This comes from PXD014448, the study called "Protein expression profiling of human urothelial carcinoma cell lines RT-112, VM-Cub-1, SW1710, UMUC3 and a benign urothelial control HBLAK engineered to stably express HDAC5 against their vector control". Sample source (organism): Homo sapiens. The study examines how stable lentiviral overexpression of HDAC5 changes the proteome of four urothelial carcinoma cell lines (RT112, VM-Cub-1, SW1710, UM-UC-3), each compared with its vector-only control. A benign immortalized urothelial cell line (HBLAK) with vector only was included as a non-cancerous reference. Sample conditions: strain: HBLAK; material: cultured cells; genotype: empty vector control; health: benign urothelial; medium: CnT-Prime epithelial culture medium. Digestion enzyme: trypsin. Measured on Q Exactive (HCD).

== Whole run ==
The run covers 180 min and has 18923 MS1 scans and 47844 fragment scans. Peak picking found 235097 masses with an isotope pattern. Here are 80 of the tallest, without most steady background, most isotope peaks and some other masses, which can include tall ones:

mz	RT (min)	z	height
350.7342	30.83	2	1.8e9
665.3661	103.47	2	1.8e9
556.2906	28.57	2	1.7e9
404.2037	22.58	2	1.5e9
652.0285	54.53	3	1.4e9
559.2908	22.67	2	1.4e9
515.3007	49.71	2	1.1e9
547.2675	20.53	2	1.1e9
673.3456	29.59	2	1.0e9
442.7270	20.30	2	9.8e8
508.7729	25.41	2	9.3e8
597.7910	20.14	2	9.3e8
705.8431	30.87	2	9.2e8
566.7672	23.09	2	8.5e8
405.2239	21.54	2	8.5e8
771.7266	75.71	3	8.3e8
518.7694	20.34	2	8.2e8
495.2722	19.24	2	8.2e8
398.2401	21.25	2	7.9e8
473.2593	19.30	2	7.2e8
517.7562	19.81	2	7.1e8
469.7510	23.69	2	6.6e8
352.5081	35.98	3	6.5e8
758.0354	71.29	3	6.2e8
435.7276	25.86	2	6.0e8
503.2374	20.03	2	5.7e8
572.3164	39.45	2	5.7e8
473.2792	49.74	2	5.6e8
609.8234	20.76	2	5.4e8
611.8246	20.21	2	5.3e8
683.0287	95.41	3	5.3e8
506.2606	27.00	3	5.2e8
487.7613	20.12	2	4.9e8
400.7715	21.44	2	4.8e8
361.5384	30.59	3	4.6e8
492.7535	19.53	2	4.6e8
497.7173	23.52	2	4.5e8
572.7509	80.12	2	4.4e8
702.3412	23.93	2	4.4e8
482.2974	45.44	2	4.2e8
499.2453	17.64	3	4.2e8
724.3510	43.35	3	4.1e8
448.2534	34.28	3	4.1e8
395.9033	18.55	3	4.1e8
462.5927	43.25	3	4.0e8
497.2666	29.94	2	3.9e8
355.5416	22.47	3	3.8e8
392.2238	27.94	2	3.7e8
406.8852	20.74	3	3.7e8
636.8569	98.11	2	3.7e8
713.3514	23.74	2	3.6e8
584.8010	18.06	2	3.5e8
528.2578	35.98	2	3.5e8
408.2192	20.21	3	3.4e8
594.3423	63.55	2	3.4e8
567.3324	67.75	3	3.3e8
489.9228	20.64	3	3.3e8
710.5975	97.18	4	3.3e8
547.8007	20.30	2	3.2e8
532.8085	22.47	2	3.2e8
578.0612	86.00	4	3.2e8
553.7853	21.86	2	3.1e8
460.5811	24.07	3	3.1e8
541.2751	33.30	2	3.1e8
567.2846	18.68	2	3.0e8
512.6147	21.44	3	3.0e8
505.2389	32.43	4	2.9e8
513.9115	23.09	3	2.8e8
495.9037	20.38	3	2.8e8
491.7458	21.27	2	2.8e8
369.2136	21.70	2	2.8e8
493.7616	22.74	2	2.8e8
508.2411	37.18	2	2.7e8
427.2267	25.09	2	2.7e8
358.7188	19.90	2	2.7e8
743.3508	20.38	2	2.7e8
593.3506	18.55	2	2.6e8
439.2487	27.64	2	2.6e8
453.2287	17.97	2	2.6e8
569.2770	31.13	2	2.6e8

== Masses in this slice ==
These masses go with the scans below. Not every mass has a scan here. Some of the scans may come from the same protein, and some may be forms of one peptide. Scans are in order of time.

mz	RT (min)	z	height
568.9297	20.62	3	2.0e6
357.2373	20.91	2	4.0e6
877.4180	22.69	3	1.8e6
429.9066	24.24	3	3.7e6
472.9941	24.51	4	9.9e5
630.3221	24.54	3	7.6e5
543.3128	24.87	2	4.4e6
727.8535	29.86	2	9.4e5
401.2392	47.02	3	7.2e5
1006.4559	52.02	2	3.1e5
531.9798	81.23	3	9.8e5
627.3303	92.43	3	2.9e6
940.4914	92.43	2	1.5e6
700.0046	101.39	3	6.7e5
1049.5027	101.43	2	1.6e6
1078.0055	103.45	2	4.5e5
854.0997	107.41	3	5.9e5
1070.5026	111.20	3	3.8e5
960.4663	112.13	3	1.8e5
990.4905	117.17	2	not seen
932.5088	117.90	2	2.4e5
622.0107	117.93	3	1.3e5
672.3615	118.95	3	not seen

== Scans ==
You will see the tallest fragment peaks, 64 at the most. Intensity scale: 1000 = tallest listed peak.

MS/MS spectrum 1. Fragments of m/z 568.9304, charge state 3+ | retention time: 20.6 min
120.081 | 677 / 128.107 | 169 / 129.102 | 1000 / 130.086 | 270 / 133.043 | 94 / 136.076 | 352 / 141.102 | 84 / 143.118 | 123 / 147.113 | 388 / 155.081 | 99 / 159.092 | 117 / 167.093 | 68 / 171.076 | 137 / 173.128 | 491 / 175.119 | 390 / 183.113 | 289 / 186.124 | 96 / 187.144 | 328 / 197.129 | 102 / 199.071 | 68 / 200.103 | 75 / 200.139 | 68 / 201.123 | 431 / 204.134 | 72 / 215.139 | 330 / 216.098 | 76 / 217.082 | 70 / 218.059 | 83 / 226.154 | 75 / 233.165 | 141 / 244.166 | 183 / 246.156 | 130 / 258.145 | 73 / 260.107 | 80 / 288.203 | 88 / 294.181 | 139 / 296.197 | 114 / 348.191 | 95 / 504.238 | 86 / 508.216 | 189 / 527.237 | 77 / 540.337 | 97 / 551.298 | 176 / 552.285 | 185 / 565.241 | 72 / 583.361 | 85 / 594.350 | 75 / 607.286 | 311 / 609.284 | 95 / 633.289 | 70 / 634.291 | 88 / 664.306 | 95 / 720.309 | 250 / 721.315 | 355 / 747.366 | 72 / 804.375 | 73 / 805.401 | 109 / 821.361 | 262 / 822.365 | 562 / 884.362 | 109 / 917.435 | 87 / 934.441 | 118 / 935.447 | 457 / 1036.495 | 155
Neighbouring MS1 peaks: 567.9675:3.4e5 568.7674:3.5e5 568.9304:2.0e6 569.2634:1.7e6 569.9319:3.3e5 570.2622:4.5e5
Ions assigned:
y1+	147.113
y3+	348.191
y4+	508.216
y5+	607.286
y8+	935.447
b4+	527.237
b8+	884.362
y1-H2O+	129.102
y1-NH3+	130.086
imm(F)	120.081
imm(C(cam))	133.043
Peptide call: [Carbamidomethyl]-FNAHGDANTIVC[Carbamidomethyl]NSK, 70%; or none of these, 30%

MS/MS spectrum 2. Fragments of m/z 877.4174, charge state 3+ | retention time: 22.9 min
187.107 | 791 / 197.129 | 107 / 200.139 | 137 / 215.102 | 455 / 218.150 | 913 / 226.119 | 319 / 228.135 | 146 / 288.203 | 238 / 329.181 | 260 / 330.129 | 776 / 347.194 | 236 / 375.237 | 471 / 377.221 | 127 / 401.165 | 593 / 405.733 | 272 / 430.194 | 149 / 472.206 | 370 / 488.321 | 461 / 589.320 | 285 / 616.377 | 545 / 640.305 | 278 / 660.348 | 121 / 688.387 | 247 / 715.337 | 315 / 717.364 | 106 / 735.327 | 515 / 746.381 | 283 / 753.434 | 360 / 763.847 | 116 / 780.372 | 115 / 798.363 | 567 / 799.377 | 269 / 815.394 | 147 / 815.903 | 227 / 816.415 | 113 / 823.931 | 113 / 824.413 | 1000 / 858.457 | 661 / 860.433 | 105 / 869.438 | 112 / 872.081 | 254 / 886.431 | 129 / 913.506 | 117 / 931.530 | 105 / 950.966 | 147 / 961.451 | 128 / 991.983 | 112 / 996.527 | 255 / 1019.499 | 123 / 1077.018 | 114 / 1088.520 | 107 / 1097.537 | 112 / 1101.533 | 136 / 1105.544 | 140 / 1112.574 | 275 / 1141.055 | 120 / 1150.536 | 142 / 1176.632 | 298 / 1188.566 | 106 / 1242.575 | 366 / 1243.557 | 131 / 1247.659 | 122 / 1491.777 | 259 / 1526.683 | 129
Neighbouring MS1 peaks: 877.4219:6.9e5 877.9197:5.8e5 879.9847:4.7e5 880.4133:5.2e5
Ions assigned:
y2+	288.203
y3+	375.237
y4+	488.321
y5+	616.377
y6+	753.434
y6++	377.221
y8+	996.527
y12+	1526.683
y12++	763.847
y15++	950.966
y16++	1019.499
y19+++	815.394
b4+	430.194
y10-H2O++	640.305
Peptide call: ADKDYHFKVDNDE[Carbamidomethyl]NEHQLSLR, 35%; or ADKDYHFKVDND[Carbamidomethyl]ENEHQLSLR, 15%; or ADKDYHFKVD[Carbamidomethyl]NDENEHQLSLR, 15%; or ADKDYHFK[Carbamidomethyl]VDNDENEHQLSLR, 5%; or none of these, 30%
The site of the modification is ambiguous.

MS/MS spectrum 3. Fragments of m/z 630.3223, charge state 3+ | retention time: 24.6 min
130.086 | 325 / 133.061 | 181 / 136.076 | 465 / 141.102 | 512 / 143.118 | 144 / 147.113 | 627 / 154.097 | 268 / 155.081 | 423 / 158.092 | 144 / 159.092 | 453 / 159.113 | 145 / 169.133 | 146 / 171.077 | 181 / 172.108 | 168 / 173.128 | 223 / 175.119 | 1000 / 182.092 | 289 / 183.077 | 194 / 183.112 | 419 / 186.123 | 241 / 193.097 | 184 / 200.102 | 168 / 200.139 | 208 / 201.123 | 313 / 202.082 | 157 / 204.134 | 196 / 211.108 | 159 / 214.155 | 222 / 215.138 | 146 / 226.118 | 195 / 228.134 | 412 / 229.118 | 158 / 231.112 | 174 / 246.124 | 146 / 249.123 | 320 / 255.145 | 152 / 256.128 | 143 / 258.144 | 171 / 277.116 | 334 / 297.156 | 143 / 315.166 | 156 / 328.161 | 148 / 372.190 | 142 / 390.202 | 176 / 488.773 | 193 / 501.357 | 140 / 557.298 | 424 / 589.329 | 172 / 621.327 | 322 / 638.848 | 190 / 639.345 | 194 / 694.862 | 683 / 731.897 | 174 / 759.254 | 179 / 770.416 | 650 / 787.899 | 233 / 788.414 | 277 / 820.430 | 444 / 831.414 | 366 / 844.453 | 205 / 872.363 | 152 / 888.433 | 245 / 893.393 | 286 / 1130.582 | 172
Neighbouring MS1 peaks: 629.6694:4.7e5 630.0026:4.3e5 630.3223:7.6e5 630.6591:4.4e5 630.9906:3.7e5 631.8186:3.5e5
Ions assigned:
y1+	175.119
y8+	820.430
y9++	488.773
y10++	557.298
y11++	621.327
y12++	694.862
y13++	787.899
y14++	831.414
y15++	888.433
b2+	228.134
b3+	315.166
y1-NH3+	158.092
b2-NH3+	211.108
b3-H2O+	297.156
a2+	200.139
int PGA	226.118
imm(W)	159.092
Peptide call: LNSWFQHRPPGAPPER, 99%

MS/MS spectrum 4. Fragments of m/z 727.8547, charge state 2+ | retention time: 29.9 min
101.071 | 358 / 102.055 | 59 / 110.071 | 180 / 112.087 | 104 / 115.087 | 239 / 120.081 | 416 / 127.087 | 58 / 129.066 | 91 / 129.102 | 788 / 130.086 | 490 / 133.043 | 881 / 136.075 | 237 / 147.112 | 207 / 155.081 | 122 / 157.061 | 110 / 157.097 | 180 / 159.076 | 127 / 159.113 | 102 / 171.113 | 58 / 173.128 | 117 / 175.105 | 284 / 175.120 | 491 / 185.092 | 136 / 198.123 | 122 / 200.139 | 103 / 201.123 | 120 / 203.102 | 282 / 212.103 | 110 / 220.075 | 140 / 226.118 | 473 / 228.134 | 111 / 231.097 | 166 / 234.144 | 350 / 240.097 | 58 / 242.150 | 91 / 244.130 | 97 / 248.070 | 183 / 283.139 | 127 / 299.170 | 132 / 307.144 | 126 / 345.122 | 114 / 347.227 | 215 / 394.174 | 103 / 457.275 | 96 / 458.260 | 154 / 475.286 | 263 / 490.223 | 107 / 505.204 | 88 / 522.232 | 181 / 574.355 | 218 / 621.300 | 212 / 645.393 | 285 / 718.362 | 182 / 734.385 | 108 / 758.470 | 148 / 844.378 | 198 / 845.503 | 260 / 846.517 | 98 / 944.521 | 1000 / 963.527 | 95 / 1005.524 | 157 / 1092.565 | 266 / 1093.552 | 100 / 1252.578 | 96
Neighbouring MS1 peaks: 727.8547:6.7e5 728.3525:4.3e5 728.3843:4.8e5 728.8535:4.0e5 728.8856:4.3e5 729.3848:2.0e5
Ions assigned:
y1+	147.112
y2+	234.144
y3+	347.227
y4+	475.286
y5+	574.355
y6+	645.393
y7+	758.470
y8+	845.503
y9+	1005.524
y10+	1092.565
y11+	1252.578
b2+	203.102
y1-H2O+	129.102
y1-NH3+	130.086
y4-H2O+	457.275
y4-NH3+	458.260
b2-H2O+	185.092
b3-H2O+	345.122
a2+	175.105
int AVQ	299.170
imm(Q)	101.071
imm(C(cam))	133.043
Peptide call: TTC[Carbamidomethyl]SC[Carbamidomethyl]SLAVQLSK, 99%
Likely also present: ASAGPQPLLVQSC[Carbamidomethyl]K/2 at m/z 728.38, with b2+ 159.076, y2+ 307.144, y3+ 394.174, y4+ 522.232, y5+ 621.300, y6+ 734.385, y8+ 944.521

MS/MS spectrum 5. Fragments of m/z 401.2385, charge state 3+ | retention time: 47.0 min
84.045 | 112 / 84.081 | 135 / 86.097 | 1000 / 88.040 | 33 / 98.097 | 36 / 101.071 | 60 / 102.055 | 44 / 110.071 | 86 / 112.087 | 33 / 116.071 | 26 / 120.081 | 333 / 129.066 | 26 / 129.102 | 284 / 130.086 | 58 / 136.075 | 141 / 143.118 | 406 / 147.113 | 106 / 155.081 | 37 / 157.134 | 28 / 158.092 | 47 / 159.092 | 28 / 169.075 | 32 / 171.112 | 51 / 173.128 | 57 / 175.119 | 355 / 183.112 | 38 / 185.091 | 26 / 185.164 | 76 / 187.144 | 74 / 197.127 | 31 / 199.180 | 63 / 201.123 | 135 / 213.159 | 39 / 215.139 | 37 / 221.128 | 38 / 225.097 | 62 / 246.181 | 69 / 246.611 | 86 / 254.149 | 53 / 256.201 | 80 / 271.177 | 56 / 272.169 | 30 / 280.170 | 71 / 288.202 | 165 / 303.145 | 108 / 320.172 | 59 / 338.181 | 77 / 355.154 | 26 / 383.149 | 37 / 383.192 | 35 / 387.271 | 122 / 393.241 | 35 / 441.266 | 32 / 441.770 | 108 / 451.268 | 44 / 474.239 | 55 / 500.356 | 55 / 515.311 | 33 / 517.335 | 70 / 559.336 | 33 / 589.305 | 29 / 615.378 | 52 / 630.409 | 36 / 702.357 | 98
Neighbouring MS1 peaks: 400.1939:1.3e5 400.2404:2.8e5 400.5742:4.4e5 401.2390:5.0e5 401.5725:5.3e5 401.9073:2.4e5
Ions assigned:
y1+	175.119
y2+	288.202
y3+	387.271
y4+	500.356
y5+	615.378
y7++	393.241
y8++	441.770
b2+	320.172
b4+	474.239
b6+	702.357
y1-NH3+	158.092
y2-NH3+	271.177
b2-NH3+	303.145
int GL-CO	143.118
int PG	155.081
int GL	171.112
int LV-CO	185.164
int LV	213.159
int PGLD	383.192
int LDLV	441.266
imm(L/I)	86.097
imm(D)	88.040
imm(R-NH3)	112.087
imm(Y)	136.075
Peptide call: YRPGLDLVLR, 99%

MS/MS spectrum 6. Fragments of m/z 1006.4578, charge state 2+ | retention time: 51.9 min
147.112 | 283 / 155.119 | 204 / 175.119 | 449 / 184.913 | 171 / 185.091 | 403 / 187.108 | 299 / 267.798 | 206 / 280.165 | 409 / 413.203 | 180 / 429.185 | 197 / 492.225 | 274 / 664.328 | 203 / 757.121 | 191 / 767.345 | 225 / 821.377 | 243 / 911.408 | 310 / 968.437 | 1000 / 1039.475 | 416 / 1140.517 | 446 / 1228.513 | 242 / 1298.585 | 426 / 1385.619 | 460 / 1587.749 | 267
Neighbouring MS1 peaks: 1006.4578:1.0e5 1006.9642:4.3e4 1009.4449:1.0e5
Ions assigned:
y1+	147.112
y4+	492.225
y8+	911.408
y9+	968.437
y10+	1039.475
y11+	1140.517
y13+	1298.585
y14+	1385.619
a2+	187.108
int PS	185.091
int DPSL	413.203
Peptide call: DVDPSLSSATAGGSFQDTEK, 90%

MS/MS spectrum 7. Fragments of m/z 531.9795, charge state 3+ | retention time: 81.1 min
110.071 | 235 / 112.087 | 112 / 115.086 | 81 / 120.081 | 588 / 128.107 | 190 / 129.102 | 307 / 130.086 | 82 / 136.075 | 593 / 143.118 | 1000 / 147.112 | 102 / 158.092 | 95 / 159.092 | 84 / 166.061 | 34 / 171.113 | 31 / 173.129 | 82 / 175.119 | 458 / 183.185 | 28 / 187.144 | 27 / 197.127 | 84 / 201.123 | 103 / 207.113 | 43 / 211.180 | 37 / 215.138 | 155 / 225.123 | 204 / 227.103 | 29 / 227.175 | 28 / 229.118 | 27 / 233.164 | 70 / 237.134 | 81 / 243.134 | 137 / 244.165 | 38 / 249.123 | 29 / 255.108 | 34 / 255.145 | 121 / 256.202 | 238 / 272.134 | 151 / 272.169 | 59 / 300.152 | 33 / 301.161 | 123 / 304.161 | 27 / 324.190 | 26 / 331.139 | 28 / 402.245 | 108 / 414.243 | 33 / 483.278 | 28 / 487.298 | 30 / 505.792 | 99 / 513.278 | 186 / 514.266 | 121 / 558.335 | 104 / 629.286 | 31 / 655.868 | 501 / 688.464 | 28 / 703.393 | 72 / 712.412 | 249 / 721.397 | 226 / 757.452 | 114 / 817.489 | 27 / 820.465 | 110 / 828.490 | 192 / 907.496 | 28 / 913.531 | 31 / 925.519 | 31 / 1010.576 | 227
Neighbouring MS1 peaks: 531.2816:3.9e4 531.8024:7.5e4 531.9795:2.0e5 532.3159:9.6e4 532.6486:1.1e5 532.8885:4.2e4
Ions assigned:
y1+	175.119
y2+	272.169
y6+	703.393
y8+	913.531
y9+	1010.576
y9++	505.792
y12++	655.868
y13++	712.412
b1+	171.113
y1-NH3+	158.092
y2-NH3+	255.145
a1+	143.118
a2+	256.202
int LS-CO	173.129
int LS	201.123
int SGR	301.161
int LSGR	414.243
imm(R-NH3)	112.087
imm(F)	120.081
Peptide call: [Carbamidomethyl]-ILSGRPPLGFLNPR, 90%

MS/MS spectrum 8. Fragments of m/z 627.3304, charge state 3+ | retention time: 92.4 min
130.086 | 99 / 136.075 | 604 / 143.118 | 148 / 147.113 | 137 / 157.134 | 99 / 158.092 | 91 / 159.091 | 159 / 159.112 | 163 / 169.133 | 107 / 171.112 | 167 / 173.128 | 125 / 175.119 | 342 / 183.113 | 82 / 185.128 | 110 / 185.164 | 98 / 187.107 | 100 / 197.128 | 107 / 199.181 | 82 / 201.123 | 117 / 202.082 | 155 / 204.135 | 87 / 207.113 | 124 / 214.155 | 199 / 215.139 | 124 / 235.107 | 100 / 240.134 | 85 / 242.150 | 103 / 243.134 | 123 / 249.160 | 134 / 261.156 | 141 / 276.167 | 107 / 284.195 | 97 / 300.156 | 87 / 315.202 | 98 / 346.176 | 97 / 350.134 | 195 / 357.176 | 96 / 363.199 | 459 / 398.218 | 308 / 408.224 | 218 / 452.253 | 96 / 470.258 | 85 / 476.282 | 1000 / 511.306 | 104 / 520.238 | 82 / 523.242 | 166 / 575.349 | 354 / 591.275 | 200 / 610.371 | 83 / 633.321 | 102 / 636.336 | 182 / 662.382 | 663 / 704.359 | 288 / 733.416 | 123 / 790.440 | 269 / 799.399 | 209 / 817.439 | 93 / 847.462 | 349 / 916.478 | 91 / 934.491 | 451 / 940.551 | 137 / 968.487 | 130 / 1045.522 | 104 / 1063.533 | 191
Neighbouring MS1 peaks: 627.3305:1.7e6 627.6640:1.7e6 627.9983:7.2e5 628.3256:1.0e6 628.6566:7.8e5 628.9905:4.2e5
Ions assigned:
y1+	175.119
y2+	276.167
y3+	363.199
y4+	476.282
y5+	575.349
y6+	662.382
y7+	733.416
y8+	790.440
y9+	847.462
y10+	934.491
y11+	1063.533
b2+	171.112
b3+	284.195
b5+	470.258
b6+	633.321
b7+	704.359
b8+	817.439
y1-NH3+	158.092
y3-NH3+	346.176
y10-H2O+	916.478
y11-H2O+	1045.522
b5-H2O+	452.253
a2+	143.118
int LA-CO	157.134
int SV-CO	159.112
int IS-CO	173.128
int IS-H2O	183.113
int LA	185.128
int SV	187.107
int IS	201.123
int SGG	202.082
int YA-CO	207.113
int LE-CO	215.139
int YA	235.107
int GLA	242.150
int LE	243.134
int LAD	300.156
int ADY	350.134
int GLAD	357.176
imm(Y)	136.075
Peptide call: IGLADYALESGGASVISTR, 99%

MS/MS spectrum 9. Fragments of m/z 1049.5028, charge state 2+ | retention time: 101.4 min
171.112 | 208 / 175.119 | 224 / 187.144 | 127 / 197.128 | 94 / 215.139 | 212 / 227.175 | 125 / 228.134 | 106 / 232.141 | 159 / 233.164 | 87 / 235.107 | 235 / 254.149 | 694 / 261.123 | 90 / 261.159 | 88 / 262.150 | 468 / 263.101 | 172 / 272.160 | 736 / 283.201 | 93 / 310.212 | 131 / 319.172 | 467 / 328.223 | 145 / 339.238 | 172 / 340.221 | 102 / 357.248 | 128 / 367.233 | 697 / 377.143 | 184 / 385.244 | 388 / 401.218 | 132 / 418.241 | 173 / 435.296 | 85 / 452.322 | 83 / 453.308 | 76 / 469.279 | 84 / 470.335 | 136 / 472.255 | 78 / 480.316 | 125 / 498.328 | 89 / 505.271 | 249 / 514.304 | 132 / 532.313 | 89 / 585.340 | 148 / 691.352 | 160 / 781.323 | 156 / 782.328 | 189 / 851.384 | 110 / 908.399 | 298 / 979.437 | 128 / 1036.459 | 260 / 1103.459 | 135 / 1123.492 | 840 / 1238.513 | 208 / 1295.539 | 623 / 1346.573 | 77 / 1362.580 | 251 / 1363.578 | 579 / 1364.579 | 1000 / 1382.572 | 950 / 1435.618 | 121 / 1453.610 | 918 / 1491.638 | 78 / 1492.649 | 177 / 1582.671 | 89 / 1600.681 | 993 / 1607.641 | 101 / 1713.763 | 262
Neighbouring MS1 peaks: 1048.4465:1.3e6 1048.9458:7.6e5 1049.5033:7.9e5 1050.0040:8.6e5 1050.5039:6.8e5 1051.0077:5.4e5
Ions assigned:
y1+	175.119
y2+	232.141
y3+	319.172
y4+	418.241
y5+	505.271
y6+	691.352
y7+	851.384
y8+	908.399
y9+	979.437
y10+	1036.459
y11+	1123.492
y12+	1238.513
y13+	1295.539
y14+	1382.572
y15+	1453.610
y16+	1600.681
y17+	1713.763
b2+	171.112
b3+	272.160
b4+	385.244
b5+	498.328
y4-NH3+	401.218
y16-H2O+	1582.671
b3-H2O+	254.149
b4-H2O+	367.233
b5-H2O+	480.316
a4+	357.248
a5+	470.335
int LT-CO	187.144
int LT-H2O	197.128
int LT	215.139
int LL	227.175
int LF-CO	233.164
int LF	261.159
int LTL-H2O	310.212
int LTL	328.223
Peptide call: GLTLLFASGDSGAGC[Carbamidomethyl]WSVSGR, 99%

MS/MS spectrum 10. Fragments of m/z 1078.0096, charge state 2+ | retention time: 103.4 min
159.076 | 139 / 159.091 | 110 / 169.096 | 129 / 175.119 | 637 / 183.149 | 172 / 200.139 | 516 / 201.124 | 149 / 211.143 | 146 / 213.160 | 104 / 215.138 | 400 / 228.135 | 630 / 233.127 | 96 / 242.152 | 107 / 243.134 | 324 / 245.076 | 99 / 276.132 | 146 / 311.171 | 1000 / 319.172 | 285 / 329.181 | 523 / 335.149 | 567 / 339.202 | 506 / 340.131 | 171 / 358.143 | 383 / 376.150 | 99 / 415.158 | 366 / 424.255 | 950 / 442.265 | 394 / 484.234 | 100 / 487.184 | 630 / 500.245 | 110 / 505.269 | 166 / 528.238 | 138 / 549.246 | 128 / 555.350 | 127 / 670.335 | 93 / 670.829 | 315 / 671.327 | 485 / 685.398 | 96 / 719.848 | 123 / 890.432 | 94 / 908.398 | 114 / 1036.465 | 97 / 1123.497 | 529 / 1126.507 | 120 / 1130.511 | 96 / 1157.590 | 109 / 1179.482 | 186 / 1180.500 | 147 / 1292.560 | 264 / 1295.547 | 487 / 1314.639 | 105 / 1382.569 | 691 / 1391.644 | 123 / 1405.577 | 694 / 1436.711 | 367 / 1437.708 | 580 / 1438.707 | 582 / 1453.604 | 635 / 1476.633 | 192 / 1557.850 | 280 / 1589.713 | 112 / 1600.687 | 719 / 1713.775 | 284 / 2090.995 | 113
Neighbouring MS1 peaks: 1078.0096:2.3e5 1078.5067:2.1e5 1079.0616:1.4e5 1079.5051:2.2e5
Relative to scan 9, this peptide measures about 57.01 Da heavier. Shared peaks include scan 9's y8+, y10+, y11+, y13+, y14+, y15+, y16+ and y17+. Shifted by that mass: that scan's b3+ to 329.181, b4+ to 442.265, b5+ to 555.350.
Ions assigned:
y1+	175.119
y3+	319.172
y5+	505.269
y8+	908.398
y10+	1036.465
y11+	1123.497
y13+	1295.547
y14+	1382.569
y15+	1453.604
y16+	1600.687
y17+	1713.775
b2+	228.135
b3+	329.181
b4+	442.265
b5+	555.350
b3-H2O+	311.171
b4-H2O+	424.255
a2+	200.139
int AS	159.076
int LT	215.138
imm(W)	159.091
Peptide call: [Carbamidomethyl]-GLTLLFASGDSGAGC[Carbamidomethyl]WSVSGR, 70%; or none of these, 30%

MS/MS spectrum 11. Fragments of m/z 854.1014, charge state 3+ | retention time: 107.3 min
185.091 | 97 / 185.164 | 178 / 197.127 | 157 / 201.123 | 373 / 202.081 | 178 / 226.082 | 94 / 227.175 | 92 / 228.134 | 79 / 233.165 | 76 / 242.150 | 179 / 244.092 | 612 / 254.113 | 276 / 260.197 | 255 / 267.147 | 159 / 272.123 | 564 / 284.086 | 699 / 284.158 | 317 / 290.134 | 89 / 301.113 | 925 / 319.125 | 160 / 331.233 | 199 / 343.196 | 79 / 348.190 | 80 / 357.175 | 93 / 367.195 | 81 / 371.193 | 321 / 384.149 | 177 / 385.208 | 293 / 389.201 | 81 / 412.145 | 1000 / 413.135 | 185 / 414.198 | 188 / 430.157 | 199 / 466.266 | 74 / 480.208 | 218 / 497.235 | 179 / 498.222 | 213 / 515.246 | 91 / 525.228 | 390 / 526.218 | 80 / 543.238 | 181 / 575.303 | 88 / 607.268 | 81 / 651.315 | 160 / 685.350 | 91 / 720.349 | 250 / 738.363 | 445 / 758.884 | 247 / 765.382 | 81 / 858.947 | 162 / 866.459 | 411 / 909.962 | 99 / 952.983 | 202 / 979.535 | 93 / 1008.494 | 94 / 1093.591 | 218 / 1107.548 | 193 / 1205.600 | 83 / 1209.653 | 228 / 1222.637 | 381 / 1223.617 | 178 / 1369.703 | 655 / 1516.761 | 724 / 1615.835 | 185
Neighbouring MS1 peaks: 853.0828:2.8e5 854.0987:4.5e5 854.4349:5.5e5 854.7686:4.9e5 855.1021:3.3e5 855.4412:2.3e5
Ions assigned:
y2+	260.197
y3+	331.233
y5+	575.303
y6+	738.363
y7+	866.459
y8+	979.535
y9+	1093.591
y10+	1222.637
y11+	1369.703
y11++	685.350
y12+	1516.761
y12++	758.884
y13+	1615.835
y14++	858.947
y16++	952.983
b4+	430.157
b5+	543.238
y6-H2O+	720.349
y10-NH3+	1205.600
b3-H2O+	284.086
b4-H2O+	412.145
b4-NH3+	413.135
b5-H2O+	525.228
b5-NH3+	526.218
a5+	515.246
int LS	201.123
int LL	227.175
int NI	228.134
int QL	242.150
int DQ	244.092
int STT-H2O	272.123
int STT	290.134
int GDQ	301.113
int TVF	348.190
int DQL	357.175
int STTV	389.201
int GDQL	414.198
Peptide call: EGDQLLSTTVFFENIKYEDALK, 99%

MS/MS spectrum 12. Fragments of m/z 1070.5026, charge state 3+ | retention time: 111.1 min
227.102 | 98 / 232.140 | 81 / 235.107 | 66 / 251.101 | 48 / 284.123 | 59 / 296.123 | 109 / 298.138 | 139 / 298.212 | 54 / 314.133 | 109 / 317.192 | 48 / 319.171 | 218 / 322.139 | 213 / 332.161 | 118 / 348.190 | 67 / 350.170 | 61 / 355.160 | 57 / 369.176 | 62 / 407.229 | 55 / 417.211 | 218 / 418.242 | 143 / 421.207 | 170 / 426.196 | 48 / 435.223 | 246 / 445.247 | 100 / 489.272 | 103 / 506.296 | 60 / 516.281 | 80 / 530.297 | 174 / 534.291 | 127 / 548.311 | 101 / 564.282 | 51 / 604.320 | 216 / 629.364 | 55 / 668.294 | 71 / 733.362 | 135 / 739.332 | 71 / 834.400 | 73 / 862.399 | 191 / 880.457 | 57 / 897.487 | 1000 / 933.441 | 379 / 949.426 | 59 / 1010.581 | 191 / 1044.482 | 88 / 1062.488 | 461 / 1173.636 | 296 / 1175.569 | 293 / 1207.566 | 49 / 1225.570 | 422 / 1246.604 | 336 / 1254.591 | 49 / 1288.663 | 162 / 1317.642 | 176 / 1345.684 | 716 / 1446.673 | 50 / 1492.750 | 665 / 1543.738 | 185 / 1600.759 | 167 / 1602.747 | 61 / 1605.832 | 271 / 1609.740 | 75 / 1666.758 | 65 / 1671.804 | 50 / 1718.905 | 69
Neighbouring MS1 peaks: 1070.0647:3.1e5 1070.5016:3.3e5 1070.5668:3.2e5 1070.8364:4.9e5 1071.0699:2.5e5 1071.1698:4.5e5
Ions assigned:
y2+	232.140
y3+	319.171
y4+	418.242
y5+	604.320
y6+	733.362
y7+	862.399
y8+	933.441
y9+	1062.488
y10+	1175.569
y11+	1246.604
y12+	1317.642
y13+	1446.673
y14+	1543.738
y15+	1600.759
y16+	1671.804
b7+	834.400
b8+	949.426
b10+	1225.570
b14+	1609.740
b15+	1666.758
b3-NH3+	314.133
b10-H2O+	1207.566
int GPE	284.123
int PEA	298.138
int AGPE	355.160
int PEAA	369.176
Peptide call: KSDLFQDDLYPDTAGPEAALEAEEWVSGR, 99%

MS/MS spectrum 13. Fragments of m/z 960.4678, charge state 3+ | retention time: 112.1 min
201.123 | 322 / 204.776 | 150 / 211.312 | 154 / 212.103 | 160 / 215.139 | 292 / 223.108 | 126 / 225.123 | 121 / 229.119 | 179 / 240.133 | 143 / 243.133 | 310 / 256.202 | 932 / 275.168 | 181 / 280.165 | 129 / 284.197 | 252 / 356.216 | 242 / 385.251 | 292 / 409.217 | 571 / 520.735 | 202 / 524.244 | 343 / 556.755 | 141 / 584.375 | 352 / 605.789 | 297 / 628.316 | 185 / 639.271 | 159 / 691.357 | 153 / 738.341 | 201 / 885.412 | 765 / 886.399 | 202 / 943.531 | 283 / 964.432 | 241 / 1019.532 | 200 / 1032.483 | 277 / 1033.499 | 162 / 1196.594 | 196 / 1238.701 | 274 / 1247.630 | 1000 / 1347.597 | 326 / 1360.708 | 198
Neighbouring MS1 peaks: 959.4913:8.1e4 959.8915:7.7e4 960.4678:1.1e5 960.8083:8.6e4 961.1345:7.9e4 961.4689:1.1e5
Ions assigned:
y3+	409.217
y4+	524.244
y5+	639.271
y6+	738.341
y7+	885.412
y8+	1032.483
y11+	1347.597
b2+	284.197
b3+	385.251
b8+	1019.532
b10+	1247.630
b11+	1360.708
a2+	256.202
int LD-CO	201.123
int LT	215.139
int LD	229.119
Peptide call: [Carbamidomethyl]-ILTAERDYLDLTASNNFFVDDYAR, 70%; or none of these, 30%

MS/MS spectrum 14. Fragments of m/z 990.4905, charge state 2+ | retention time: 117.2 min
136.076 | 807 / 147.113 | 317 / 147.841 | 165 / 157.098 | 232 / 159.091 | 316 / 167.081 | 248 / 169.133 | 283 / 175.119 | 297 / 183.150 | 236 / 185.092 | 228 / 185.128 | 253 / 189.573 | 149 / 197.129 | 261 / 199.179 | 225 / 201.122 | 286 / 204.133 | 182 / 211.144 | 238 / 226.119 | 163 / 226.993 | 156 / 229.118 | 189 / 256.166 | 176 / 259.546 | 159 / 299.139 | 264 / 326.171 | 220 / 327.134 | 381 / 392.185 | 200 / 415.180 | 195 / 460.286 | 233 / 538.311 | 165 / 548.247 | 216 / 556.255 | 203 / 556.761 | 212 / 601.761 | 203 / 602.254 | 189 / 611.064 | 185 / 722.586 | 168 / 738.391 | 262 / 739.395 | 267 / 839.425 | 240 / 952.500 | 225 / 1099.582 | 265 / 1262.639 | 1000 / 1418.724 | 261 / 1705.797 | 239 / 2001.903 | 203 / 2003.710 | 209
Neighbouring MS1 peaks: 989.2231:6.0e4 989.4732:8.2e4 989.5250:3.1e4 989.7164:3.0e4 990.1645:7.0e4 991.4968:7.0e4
Ions assigned:
y1+	175.119
y4+	460.286
y7+	839.425
y8+	952.500
y9+	1099.582
y10+	1262.639
y12+	1418.724
b4+	415.180
imm(Y)	136.076
Peptide call: ETPSFGVYFLTYDALTR, 99%

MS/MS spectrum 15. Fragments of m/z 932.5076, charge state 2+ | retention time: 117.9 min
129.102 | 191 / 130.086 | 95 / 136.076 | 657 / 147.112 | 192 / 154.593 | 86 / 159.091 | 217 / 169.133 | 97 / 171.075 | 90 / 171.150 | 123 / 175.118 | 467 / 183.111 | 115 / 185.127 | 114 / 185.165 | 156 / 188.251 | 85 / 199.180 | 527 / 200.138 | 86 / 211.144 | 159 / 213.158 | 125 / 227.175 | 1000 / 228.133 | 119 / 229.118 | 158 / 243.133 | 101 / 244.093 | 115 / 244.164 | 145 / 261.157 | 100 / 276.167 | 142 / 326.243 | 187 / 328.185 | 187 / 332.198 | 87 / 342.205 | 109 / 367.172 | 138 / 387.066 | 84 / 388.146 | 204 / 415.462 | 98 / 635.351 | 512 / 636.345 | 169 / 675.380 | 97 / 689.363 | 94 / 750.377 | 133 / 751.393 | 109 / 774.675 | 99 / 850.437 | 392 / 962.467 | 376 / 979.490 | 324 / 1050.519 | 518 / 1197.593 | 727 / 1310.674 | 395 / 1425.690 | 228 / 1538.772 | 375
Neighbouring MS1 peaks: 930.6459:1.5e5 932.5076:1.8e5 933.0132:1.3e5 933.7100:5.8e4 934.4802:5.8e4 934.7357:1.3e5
Ions assigned:
y1+	175.118
y2+	276.167
y5+	635.351
y7+	850.437
y8+	979.490
y9+	1050.519
y10+	1197.593
y11+	1310.674
y12+	1425.690
y13+	1538.772
b2+	227.175
b3+	326.243
y8-NH3+	962.467
a2+	199.180
int LV-CO	185.165
int LV	213.158
int LD	229.118
int LF	261.157
int VLD	328.185
int LFA	332.198
imm(Y)	136.076
Peptide call: LLVLDLFAESQPVYTR, 90%

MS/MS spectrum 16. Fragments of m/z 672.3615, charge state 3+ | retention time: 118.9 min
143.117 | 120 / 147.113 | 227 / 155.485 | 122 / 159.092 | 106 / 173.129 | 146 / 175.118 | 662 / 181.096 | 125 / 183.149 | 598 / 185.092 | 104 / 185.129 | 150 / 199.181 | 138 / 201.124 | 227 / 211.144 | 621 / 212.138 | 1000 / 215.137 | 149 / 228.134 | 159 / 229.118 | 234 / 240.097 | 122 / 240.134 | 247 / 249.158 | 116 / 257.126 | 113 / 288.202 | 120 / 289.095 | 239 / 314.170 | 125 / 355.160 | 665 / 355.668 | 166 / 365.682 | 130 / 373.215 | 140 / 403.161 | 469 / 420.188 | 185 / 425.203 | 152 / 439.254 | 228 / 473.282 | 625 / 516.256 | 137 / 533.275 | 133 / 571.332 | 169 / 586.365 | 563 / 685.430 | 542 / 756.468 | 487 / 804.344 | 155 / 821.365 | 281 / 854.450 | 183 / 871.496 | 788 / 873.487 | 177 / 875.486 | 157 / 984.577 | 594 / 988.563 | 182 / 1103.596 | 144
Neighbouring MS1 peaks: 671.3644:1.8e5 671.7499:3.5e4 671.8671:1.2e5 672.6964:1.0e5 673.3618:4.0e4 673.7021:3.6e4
Ions assigned:
y1+	175.118
y2+	288.202
y4+	473.282
y5+	586.365
y6+	685.430
y7+	756.468
y8+	871.496
y9+	984.577
b2+	257.126
b3+	420.188
b4+	533.275
b6+	821.365
b2-NH3+	240.097
b3-NH3+	403.161
b6-NH3+	804.344
int PL-CO	183.149
int LA	185.129
int LD-CO	201.124
int PL	211.144
int NI	228.134
int LD	229.118
int C[Carbamidomethyl]Q	289.095
int PLLD	439.254
Peptide call: QQYLC[Carbamidomethyl]QPLLDAVLANIR, 99%

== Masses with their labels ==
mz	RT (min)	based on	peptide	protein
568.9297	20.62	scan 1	[Carbamidomethyl]-FNAHGDANTIVC[Carbamidomethyl]NSK (uncertain)	LGALS1, if the peptide is right
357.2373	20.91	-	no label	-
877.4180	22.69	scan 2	ADKDYHFKVDNDE[Carbamidomethyl]NEHQLSLR (only a guess)	NPM1, if the peptide is right
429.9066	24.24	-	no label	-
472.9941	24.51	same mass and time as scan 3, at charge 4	LNSWFQHRPPGAPPER	MOGS
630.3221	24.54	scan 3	LNSWFQHRPPGAPPER	MOGS
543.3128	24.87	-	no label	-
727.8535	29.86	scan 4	TTC[Carbamidomethyl]SC[Carbamidomethyl]SLAVQLSK	GET3
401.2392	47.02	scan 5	YRPGLDLVLR	ABCC3
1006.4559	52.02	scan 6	DVDPSLSSATAGGSFQDTEK	AHNAK2
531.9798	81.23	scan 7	[Carbamidomethyl]-ILSGRPPLGFLNPR	TPP1
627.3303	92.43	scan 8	IGLADYALESGGASVISTR	SUN2
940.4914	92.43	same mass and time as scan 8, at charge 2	IGLADYALESGGASVISTR	SUN2
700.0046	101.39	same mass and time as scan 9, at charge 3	GLTLLFASGDSGAGC[Carbamidomethyl]WSVSGR	TPP1
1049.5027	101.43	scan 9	GLTLLFASGDSGAGC[Carbamidomethyl]WSVSGR	TPP1
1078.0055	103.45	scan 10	[Carbamidomethyl]-GLTLLFASGDSGAGC[Carbamidomethyl]WSVSGR (uncertain)	TPP1, if the peptide is right
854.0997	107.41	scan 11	EGDQLLSTTVFFENIKYEDALK	AHNAK2
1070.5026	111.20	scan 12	KSDLFQDDLYPDTAGPEAALEAEEWVSGR	CORO1B
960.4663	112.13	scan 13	[Carbamidomethyl]-ILTAERDYLDLTASNNFFVDDYAR (uncertain)	UGGT1, if the peptide is right
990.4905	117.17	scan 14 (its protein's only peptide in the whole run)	ETPSFGVYFLTYDALTR	SLC25A29 (rests on one peptide)
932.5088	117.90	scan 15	LLVLDLFAESQPVYTR	NAGLU
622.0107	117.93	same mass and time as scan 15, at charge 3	LLVLDLFAESQPVYTR	NAGLU
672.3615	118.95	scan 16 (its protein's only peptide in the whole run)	QQYLC[Carbamidomethyl]QPLLDAVLANIR	MED15 (rests on one peptide)

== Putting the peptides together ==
- Scans 6 and 11: 2 peptides of Protein AHNAK2 (AHNAK2, Q8IVF2). These scans cover residues 155-176 and 5044-5063 of its 5795 residues.
- Scans 7 and 9: 2 peptides of Tripeptidyl-peptidase 1 (TPP1, O14773). These scans cover residues 351-371 and 493-506 of its 563 residues. Scan 10 may belong here too.